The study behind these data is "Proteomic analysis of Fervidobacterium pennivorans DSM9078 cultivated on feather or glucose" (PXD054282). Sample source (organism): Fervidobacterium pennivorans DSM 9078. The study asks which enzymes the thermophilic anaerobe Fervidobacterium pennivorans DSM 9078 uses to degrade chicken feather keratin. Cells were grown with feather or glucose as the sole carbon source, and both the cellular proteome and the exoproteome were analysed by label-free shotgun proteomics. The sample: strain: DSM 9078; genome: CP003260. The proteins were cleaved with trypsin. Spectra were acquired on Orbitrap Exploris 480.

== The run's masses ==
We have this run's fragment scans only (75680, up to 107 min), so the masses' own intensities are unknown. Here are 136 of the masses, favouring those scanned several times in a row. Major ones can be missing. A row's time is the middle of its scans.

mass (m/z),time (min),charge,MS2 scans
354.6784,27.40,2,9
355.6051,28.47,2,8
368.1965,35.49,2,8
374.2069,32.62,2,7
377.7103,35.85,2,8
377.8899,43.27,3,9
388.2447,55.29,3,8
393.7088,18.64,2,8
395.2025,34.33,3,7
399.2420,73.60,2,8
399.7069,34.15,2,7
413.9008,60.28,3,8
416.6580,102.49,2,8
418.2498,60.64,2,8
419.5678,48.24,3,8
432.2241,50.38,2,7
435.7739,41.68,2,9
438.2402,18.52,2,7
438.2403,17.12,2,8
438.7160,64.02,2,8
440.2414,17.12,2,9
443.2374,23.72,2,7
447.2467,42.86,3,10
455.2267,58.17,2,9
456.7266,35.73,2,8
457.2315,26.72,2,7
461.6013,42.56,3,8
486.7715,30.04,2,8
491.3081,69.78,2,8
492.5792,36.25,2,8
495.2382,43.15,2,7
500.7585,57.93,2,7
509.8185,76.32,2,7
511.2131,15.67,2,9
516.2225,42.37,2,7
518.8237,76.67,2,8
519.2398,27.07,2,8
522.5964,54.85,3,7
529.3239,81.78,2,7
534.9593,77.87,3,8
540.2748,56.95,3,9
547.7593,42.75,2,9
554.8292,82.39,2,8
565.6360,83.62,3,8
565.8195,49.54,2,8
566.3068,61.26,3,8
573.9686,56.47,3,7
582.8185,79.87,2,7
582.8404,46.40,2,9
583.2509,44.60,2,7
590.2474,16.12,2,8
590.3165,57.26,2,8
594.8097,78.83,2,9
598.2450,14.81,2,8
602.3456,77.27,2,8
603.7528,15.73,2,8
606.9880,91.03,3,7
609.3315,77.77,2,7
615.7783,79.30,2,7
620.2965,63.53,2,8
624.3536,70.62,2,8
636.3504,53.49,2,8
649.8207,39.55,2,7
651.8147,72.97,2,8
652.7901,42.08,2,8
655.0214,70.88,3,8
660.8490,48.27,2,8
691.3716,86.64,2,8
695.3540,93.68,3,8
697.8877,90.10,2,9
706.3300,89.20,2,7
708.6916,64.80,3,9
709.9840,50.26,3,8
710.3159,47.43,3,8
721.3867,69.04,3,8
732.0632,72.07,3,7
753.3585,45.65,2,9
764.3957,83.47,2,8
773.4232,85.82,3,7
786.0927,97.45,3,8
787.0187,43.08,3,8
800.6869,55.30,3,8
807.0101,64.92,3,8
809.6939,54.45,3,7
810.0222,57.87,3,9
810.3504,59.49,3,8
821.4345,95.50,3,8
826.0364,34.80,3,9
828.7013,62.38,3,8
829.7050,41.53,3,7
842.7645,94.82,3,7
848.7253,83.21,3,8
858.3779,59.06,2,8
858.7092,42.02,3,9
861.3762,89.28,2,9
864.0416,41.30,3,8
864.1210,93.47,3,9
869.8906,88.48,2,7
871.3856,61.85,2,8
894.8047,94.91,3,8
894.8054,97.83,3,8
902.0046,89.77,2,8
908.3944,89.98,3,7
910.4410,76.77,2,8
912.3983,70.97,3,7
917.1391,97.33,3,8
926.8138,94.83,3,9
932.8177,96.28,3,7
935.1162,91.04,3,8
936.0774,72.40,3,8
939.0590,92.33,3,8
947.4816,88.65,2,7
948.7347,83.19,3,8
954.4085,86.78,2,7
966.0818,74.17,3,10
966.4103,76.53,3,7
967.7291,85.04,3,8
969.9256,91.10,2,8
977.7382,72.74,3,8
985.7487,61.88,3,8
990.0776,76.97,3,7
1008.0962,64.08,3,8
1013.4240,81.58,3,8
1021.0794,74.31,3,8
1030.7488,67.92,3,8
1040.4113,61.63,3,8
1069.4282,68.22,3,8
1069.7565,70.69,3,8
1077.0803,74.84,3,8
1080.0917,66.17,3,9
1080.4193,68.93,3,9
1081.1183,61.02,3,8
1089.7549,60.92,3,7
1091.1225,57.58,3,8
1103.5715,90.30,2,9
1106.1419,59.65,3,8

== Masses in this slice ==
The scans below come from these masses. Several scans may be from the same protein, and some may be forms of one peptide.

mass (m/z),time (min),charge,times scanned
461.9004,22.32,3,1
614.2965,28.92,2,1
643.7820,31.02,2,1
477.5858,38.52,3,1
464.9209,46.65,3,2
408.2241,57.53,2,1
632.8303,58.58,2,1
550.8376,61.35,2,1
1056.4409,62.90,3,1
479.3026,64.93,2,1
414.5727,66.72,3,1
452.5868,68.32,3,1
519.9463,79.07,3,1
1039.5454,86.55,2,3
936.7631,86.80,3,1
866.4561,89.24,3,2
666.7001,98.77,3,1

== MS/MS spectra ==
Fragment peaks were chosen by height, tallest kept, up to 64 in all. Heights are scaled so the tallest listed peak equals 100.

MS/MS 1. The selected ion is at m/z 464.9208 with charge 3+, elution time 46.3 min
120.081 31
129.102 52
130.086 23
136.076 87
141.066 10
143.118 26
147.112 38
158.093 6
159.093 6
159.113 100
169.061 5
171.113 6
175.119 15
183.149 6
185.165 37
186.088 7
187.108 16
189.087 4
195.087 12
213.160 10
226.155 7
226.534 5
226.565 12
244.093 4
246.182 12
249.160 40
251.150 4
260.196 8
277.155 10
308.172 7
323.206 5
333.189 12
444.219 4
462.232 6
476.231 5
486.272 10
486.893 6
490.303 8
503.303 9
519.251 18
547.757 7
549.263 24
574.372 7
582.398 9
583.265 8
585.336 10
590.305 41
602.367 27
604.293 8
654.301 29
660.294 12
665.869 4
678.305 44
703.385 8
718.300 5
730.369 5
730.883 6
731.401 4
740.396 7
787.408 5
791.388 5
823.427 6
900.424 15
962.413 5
Fragment matches:
y6	678.31
imm(F)	120.08
b5	602.37
y5	549.26
y1	175.12
y6-H2O	660.29
y3	333.19
b5-NH3	585.34
b4-NH3	486.27
b4	503.30
a5	574.37
y4	462.23
y1-NH3	158.09
y7	791.39
y4-H2O	444.22
Interpretation: KFLNVIESESAR - 99%
Protein: histidine kinase (Ferpe_0081, H9U9Q0)

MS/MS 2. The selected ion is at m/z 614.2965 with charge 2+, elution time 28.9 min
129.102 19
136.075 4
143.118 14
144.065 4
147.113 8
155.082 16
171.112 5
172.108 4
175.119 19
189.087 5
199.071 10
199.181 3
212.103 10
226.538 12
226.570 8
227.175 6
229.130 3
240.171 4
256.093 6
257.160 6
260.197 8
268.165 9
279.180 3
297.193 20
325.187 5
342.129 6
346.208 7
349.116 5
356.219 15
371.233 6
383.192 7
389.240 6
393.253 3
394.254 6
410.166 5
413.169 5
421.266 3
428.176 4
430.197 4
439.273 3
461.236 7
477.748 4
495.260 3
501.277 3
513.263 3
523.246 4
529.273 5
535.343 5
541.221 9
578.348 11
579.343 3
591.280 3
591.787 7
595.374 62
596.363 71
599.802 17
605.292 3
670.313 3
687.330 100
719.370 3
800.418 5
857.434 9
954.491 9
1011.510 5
Fragment matches:
y6	687.33
y1-H2O	129.10
int. GPG	212.10
b2-H2O	199.07
y8	857.43
y9	954.49
int. PGI	268.17
y1	147.11
y4	461.24
y3	346.21
y2-H2O	257.16
b3-H2O	256.09
int. PED	342.13
y10	1011.51
y7	800.42
a2	189.09
b5-H2O	410.17
int. PEDA	413.17
int. GPGI	325.19
y9++	477.75
b5	428.18
b6-H2O	523.25
precursor-H2O++	605.29
Interpretation: DTGPGIPEDAQK - 99%
Protein: histidine kinase (Ferpe_0081, H9U9Q0)

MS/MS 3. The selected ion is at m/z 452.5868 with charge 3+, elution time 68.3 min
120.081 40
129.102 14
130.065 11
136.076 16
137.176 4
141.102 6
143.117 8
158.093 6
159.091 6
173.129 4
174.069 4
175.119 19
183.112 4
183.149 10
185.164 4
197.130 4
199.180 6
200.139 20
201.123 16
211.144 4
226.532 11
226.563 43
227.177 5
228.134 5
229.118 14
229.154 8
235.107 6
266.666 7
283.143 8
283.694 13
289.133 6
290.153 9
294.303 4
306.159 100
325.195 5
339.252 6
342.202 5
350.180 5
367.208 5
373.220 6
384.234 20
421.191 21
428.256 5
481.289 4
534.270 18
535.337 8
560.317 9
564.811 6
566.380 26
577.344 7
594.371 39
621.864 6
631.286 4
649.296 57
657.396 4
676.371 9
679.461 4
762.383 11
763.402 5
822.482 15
Fragment matches:
y2	306.16
y5	649.30
b5	594.37
a5	566.38
y3	421.19
a2	200.14
b3	384.23
y1	175.12
y4	534.27
int. LD-CO	201.12
b7	822.48
int. LD	229.12
y6	762.38
int. PI-CO	183.15
b5-NH3	577.34
y2-NH3	289.13
y1-NH3	158.09
int. IL-CO	199.18
y9++	564.81
b3-NH3	367.21
int. ILD	342.20
b2	228.13
int. IL	227.18
b4	481.29
y5-H2O	631.29
int. PI	211.14
Interpretation: NLRPILDLDMR - 99%
Protein: Nicotinate-nucleotide--dimethylbenzimidazole phosphoribosyltransferase (cobT, H9UE14)

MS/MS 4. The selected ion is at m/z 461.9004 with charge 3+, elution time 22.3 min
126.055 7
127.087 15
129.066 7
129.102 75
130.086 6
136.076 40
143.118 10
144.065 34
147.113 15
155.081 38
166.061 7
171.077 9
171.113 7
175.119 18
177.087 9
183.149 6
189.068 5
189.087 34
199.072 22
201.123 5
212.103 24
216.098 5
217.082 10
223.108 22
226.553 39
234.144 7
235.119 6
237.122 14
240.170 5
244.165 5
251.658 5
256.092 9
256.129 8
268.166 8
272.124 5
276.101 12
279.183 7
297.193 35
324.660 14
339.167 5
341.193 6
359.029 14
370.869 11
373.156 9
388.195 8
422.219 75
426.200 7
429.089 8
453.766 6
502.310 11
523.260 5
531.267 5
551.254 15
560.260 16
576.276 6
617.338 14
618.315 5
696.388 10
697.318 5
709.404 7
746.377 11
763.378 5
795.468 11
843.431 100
Compared with scan 2, this peptide measures about 156.10 Da heavier. Moved by the same mass: that scan's y3 to 502.31 (y4 here), y4 to 617.34 (y5 here), y6 to 843.43 (y7 here).
Fragment matches:
y7	843.43
y7++	422.22
a2	189.09
int. GPG	212.10
b2-H2O	199.07
y1	175.12
y5	617.34
y4	502.31
y6	746.38
y10+++	370.87
b2	217.08
b3-H2O	256.09
int. TGP	256.13
int. PGI	268.17
y4++	251.66
Interpretation: DTGPGIPEDAQKR - 99%
Protein: histidine kinase (Ferpe_0081, H9U9Q0)

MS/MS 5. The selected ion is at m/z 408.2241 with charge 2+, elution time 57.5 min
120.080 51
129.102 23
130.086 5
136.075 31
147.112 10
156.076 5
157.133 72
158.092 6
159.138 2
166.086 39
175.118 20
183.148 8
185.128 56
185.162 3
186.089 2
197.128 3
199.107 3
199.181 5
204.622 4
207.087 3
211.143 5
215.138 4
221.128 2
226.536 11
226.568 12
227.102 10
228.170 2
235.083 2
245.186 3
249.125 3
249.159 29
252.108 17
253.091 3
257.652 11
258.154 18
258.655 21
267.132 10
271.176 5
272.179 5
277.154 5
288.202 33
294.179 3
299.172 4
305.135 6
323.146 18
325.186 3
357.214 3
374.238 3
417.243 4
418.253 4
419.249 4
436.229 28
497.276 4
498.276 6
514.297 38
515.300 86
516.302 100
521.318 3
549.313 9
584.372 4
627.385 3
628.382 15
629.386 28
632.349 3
Fragment matches:
imm(F)	120.08
y1	166.09
b4	436.23
b3	323.15
b2	252.11
y2	267.13
b5	549.31
b3-H2O	305.14
a5	521.32
y2-H2O	249.13
b6-H2O	632.35
b2-NH3	235.08
Interpretation: HNAIITF - 95%
Protein: histidine kinase (Ferpe_0081, H9U9Q0)

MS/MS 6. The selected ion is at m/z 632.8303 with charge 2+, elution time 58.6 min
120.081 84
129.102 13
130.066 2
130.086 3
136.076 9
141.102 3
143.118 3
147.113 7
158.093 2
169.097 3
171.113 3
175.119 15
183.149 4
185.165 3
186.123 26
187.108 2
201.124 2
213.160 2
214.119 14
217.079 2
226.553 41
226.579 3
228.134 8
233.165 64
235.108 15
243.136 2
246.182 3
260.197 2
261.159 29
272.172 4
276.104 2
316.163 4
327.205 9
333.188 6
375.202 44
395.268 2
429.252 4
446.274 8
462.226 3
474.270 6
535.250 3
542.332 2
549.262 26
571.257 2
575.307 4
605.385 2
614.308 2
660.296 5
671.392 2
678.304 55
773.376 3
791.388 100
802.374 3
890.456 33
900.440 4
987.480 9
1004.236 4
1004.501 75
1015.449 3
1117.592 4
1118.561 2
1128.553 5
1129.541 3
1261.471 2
Relative to scan 1, the neutral mass is about 128.09 Da lighter. Recurring here: that scan's y1, y3, y4, y5, y6 and y7. Moved by the same mass: scan 1's b4 to 375.20 (b3 here), b5 to 474.27 (b4 here).
Fragment matches:
y7	791.39
imm(F)	120.08
y9	1004.50
a2	233.17
y6	678.30
b3	375.20
y8	890.46
b2	261.16
int. NV-CO	186.12
y5	549.26
y1	175.12
int. NV	214.12
y9-NH3	987.48
int. LNV	327.21
a4	446.27
int. LN	228.13
y3	333.19
b4	474.27
y6-H2O	660.30
y3-NH3	316.16
y10	1117.59
y4	462.23
int. VI-CO	185.17
y7-H2O	773.38
int. ES	217.08
int. IE	243.14
int. VI	213.16
y1-NH3	158.09
Interpretation: FLNVIESESAR - 99%
Protein: histidine kinase (Ferpe_0081, H9U9Q0)

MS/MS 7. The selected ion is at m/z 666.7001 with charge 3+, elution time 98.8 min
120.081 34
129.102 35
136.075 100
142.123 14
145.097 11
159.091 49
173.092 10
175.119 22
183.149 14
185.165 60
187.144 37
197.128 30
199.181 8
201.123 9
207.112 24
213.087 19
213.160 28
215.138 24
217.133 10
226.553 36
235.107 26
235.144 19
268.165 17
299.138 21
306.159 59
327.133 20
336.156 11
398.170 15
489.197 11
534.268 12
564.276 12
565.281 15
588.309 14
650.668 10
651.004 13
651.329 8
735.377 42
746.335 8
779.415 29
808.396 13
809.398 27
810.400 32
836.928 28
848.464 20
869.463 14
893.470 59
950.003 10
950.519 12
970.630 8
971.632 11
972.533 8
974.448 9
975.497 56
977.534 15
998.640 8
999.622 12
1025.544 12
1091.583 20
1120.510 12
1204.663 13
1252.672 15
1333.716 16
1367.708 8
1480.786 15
Relative to scan 3, this peptide measures about 642.34 Da heavier. The peaks in common include scan 3's y1, y2 and y4.
Fragment matches:
a2	185.17
y15++	893.47
y2	306.16
y12-NH3++	735.38
y13++	779.42
y14++	836.93
b2	213.16
y1	175.12
y4	534.27
y16++	950.00
Interpretation: VLLDAMNLRPILDLDMR - 99%
Protein: Nicotinate-nucleotide--dimethylbenzimidazole phosphoribosyltransferase (cobT, H9UE14)

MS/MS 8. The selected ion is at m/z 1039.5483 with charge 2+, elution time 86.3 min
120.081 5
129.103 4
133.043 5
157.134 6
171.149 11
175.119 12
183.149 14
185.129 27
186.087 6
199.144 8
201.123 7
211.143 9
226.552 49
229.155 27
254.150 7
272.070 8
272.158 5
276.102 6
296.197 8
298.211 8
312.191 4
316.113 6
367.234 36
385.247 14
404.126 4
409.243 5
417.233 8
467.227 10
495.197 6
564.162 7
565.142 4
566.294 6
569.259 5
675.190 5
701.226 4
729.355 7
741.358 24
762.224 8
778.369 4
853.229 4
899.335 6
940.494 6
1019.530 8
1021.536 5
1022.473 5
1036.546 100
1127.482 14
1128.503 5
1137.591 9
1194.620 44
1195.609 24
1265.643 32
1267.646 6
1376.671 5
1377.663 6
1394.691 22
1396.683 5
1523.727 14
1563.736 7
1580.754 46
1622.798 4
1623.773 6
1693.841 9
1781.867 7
Fragment matches:
y8	1036.55
y14	1580.75
y10	1194.62
b4-H2O	367.23
y11	1265.64
b2	185.13
y12	1394.69
b4	385.25
y13	1523.73
int. PL-CO	183.15
y1	175.12
y3	467.23
y9	1137.59
y15	1693.84
int. PL	211.14
b3	298.21
y8-NH3	1019.53
int. ALS-H2O	254.15
y5	729.36
int. LS	201.12
y14-NH3	1563.74
y12-NH3	1377.66
a2	157.13
int. GEE	316.11
y4	566.29
int. TPPL	409.24
int. ALS	272.16
y12-H2O	1376.67
Interpretation: IALSIGEEAGTPPLYVYER - 99%
Protein: histidine kinase (Ferpe_0081, H9U9Q0)

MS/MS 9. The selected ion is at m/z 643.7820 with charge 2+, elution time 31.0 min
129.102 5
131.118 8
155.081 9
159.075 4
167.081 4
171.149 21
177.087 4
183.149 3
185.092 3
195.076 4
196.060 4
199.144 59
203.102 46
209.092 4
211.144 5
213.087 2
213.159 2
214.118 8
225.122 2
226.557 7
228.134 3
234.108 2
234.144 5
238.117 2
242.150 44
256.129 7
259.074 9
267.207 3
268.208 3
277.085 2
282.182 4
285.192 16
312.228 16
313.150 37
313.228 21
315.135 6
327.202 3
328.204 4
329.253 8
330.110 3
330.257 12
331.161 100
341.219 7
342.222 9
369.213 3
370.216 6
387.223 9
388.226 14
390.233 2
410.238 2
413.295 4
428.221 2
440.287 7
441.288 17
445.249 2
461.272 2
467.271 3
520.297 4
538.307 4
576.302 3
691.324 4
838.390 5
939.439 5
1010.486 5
Fragment matches:
b2-H2O	259.07
y8	838.39
y10	1010.49
y9	939.44
y1-H2O	129.10
y2	234.14
y7	691.32
y6	576.30
b3-H2O	330.11
b2-CH4SO	213.09
y4	390.23
b2	277.09
y5	461.27
Interpretation: EM[+15.9949]ATFDDAGVSK - 90%
Protein: Nicotinate-nucleotide--dimethylbenzimidazole phosphoribosyltransferase (cobT, H9UE14)

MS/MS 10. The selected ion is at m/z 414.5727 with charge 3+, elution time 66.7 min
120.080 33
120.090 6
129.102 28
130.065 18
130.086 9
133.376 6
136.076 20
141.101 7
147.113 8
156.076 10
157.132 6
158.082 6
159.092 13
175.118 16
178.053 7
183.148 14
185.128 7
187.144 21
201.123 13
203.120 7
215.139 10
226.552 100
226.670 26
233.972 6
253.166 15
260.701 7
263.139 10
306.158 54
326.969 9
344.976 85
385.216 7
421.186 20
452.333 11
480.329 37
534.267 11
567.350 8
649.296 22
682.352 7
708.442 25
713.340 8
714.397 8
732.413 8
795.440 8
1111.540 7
Compared with scan 3, the neutral mass is about 114.04 Da lighter. Shared peaks include that scan's y1, y2, y3, y4 and y5. Shifted by that mass: that scan's b5 to 480.33 (b4 here), b7 to 708.44 (b6 here).
Fragment matches:
y2	306.16
b4	480.33
b6	708.44
y5	649.30
y3	421.19
y1	175.12
b2-NH3	253.17
a4	452.33
y4	534.27
Interpretation: LRPILDLDMR - 99%
Protein: Nicotinate-nucleotide--dimethylbenzimidazole phosphoribosyltransferase (cobT, H9UE14)

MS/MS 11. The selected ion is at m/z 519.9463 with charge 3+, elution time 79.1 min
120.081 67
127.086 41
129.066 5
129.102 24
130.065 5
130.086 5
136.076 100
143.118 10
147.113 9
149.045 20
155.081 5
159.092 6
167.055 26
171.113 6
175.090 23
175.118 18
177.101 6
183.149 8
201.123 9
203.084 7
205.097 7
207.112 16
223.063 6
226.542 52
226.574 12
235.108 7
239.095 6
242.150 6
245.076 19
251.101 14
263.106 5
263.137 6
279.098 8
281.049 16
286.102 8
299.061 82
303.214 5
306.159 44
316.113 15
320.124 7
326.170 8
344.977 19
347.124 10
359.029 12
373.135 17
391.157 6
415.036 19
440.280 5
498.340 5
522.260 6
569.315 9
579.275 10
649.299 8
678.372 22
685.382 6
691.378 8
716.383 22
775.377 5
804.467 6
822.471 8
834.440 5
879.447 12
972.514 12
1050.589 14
Relative to scan 3, this peptide measures about 202.08 Da heavier. Recurring here: that scan's y1, y2 and y5.
Fragment matches:
y2	306.16
a2	175.09
y11++	678.37
y1	175.12
y8	972.51
b10++	569.32
y5	649.30
b2	203.08
Interpretation: AMNLRPILDLDMR - 70%
Protein: Nicotinate-nucleotide--dimethylbenzimidazole phosphoribosyltransferase (cobT, H9UE14), if the peptide is right

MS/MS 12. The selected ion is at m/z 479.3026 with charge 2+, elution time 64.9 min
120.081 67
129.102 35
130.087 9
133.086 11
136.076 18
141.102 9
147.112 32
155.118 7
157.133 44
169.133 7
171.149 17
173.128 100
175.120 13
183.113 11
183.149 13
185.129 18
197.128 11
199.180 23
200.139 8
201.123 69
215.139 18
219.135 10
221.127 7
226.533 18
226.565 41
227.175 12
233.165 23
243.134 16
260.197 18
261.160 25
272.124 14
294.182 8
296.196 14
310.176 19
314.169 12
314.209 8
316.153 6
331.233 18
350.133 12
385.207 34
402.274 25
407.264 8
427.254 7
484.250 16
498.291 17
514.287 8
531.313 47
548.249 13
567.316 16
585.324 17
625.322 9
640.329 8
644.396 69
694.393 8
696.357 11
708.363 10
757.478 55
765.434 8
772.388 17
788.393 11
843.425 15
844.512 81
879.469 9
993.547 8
Fragment matches:
a2	173.13
y8	844.51
b2	201.12
y6	644.40
y7	757.48
y5	531.31
int. AI-CO	157.13
y1-H2O	129.10
int. IEAA	385.21
y1	147.11
y4	402.27
int. II-CO	199.18
y2	260.20
y3	331.23
int. IE-CO	215.14
int. AI	185.13
int. IE	243.13
int. EAA	272.12
b3-H2O	296.20
int. IEA	314.17
int. II	227.18
b2-H2O	183.11
y1-NH3	130.09
b3	314.21
y5-NH3	514.29
int. IIEA	427.25
Interpretation: ISIIEAAIK - 99%
Protein: Nicotinate-nucleotide--dimethylbenzimidazole phosphoribosyltransferase (cobT, H9UE14)

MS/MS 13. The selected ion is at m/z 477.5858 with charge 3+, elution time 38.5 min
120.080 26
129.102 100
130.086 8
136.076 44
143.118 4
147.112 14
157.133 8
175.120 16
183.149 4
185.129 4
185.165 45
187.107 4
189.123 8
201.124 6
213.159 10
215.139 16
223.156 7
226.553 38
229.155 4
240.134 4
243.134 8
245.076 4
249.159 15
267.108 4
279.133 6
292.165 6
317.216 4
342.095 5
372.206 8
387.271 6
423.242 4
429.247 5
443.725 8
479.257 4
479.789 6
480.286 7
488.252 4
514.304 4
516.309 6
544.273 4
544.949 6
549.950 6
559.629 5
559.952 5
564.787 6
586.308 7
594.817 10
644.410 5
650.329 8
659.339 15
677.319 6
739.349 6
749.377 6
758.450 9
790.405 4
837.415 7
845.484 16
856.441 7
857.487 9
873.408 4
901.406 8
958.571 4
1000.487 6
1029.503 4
Fragment matches:
a2	215.14
y7	845.48
y1	175.12
y11++	659.34
y10++	594.82
y6	758.45
y11-H2O++	650.33
b2	243.13
y10-NH3++	586.31
y8++	479.79
y4	516.31
y3	387.27
y5	644.41
y8	958.57
y7++	423.24
Interpretation: LEDDLSNKELVR - 99%
Protein: histidine kinase (Ferpe_0081, H9U9Q0)

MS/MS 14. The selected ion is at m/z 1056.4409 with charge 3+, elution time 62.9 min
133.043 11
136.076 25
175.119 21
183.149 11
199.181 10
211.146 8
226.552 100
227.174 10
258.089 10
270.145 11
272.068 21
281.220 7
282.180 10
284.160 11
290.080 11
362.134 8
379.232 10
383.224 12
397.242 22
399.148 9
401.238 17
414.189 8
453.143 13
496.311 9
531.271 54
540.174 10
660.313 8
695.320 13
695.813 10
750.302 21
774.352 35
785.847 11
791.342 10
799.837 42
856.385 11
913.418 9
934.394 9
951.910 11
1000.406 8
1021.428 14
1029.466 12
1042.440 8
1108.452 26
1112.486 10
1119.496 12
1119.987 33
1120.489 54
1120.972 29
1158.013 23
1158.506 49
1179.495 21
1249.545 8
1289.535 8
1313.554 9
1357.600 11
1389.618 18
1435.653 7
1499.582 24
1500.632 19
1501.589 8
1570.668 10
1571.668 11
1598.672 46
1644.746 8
Fragment matches: no ion series assigned
Interpretation: no peptide assigned

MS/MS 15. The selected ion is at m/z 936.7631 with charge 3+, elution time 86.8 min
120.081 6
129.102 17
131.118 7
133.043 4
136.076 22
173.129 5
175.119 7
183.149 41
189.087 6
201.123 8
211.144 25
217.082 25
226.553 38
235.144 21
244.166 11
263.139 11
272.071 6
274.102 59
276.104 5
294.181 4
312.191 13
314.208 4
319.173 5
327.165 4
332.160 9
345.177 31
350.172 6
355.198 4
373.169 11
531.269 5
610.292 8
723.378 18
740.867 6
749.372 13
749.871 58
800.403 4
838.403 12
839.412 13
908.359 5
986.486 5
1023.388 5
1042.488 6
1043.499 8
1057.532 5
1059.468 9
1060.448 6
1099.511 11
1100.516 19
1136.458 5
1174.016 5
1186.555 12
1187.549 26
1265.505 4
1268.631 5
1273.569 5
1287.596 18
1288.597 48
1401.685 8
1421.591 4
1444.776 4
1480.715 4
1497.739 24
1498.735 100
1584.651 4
Fragment matches:
imm(Y)	136.08
a2	235.14
y1-H2O	129.10
b2	263.14
y2	244.17
y18++	1059.47
b3-H2O	332.16
b3	350.17
y22++	1273.57
y7	908.36
y8	1023.39
y9	1136.46
y10	1265.51
imm(C(cam))	133.04
y13	1584.65
y3-H2O	355.20
y12	1421.59
Interpretation: VYSIVEPLAHDYGVELDMEC[+57.0215]DEPK - 90%
Protein: histidine kinase (Ferpe_0081, H9U9Q0)

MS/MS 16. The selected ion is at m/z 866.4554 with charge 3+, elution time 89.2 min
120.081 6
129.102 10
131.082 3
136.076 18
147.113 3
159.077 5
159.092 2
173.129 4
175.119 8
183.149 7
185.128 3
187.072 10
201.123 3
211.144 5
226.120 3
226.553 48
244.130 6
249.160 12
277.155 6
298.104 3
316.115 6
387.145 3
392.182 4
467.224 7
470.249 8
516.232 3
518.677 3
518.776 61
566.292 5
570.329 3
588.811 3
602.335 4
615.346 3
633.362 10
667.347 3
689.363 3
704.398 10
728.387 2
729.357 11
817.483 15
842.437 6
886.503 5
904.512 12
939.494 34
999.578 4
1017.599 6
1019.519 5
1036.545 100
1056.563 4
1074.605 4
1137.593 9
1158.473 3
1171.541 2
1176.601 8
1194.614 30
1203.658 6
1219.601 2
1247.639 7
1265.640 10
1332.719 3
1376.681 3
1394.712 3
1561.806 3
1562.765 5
Against scan 8, the neutral mass is about 519.26 Da heavier. The peaks in common include scan 8's y1, y3, y4, y5, y8, y9, y10 and y11. Shifted by that mass: scan 8's b2 to 704.40 (b6 here), b3 to 817.48 (b7 here), b4 to 904.51 (b8 here).
Fragment matches:
y8	1036.55
y8++	518.78
y7	939.49
y10	1194.61
imm(Y)	136.08
b7	817.48
a2	249.16
b8	904.51
y5	729.36
y11	1265.64
b5	633.36
b6	704.40
int. GE	187.07
y9	1137.59
y10-H2O	1176.60
y1	175.12
y7++	470.25
int. PL-CO	183.15
y11-H2O	1247.64
y3	467.22
int. GEE	316.12
int. DK	244.13
b9	1017.60
b2	277.16
b11	1203.66
y6	842.44
y8-NH3	1019.52
b8-H2O	886.50
int. PL	211.14
int. GT	159.08
y4	566.29
y14-H2O	1562.77
int. LS-CO	173.13
b3	392.18
b10	1074.61
b11++	602.34
b9-H2O	999.58
b5-H2O	615.35
int. GT-CO	131.08
b15	1561.81
b12	1332.72
int. GEE-H2O	298.10
y12-H2O	1376.68
int. IA	185.13
int. PPLYV	570.33
y10-H2O++	588.81
int. LS	201.12
Interpretation: YLDKIALSIGEEAGTPPLYVYER - 99%
Protein: histidine kinase (Ferpe_0081, H9U9Q0)

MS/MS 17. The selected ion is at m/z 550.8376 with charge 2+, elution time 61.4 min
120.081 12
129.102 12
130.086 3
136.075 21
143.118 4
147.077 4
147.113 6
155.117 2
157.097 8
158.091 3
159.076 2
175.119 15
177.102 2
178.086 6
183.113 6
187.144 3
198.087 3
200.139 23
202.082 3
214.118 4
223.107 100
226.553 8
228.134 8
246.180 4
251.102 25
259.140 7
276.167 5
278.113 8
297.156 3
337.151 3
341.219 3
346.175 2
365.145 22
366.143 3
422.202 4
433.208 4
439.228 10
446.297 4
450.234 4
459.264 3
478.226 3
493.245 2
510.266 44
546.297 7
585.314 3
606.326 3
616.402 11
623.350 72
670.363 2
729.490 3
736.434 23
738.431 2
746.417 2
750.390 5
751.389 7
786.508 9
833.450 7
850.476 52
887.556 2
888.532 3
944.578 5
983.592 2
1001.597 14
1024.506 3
Fragment matches:
y11	1001.60
a2	129.10
y6	616.40
y8	786.51
b2	157.10
y1	147.11
y10	944.58
y2	246.18
y4	446.30
b3	214.12
y7	729.49
b4-H2O	297.16
y1-NH3	130.09
y11-H2O	983.59
y9	887.56
Interpretation: VGGTGLGLSIVK - 90%
Protein: histidine kinase (Ferpe_0081, H9U9Q0)

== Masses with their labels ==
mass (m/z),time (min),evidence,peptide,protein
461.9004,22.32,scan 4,DTGPGIPEDAQKR,histidine kinase (H9U9Q0)
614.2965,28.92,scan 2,DTGPGIPEDAQK,histidine kinase (H9U9Q0)
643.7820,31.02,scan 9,EM[+15.9949]ATFDDAGVSK,cobT
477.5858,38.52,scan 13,LEDDLSNKELVR,histidine kinase (H9U9Q0)
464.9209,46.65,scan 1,KFLNVIESESAR,histidine kinase (H9U9Q0)
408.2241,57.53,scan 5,HNAIITF,histidine kinase (H9U9Q0)
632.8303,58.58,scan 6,FLNVIESESAR,histidine kinase (H9U9Q0)
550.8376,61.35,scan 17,VGGTGLGLSIVK,histidine kinase (H9U9Q0)
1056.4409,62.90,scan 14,unlabelled,-
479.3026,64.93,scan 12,ISIIEAAIK,cobT
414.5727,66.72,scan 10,LRPILDLDMR,cobT
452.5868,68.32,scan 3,NLRPILDLDMR,cobT
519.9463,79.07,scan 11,AMNLRPILDLDMR (uncertain),"cobT, if the peptide is right"
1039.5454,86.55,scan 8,IALSIGEEAGTPPLYVYER,histidine kinase (H9U9Q0)
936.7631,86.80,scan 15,VYSIVEPLAHDYGVELDMEC[+57.0215]DEPK,histidine kinase (H9U9Q0)
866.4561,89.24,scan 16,YLDKIALSIGEEAGTPPLYVYER,histidine kinase (H9U9Q0)
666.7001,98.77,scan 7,VLLDAMNLRPILDLDMR,cobT

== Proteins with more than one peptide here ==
- Scans 1, 2, 4, 5, 6, 8, 13, 15, 16 and 17: 10 peptides of histidine kinase (Ferpe_0081, H9U9Q0). These scans cover residues 32-54, 213-236, 271-294, 345-357, 373-384 and 390-396 of its 429 residues.
- Scans 3, 7, 9, 10 and 12: 5 peptides of Nicotinate-nucleotide--dimethylbenzimidazole phosphoribosyltransferase (cobT, H9UE14). These scans cover residues 292-308, 319-327 and 331-342 of its 347 residues. Scan 11 may belong here too.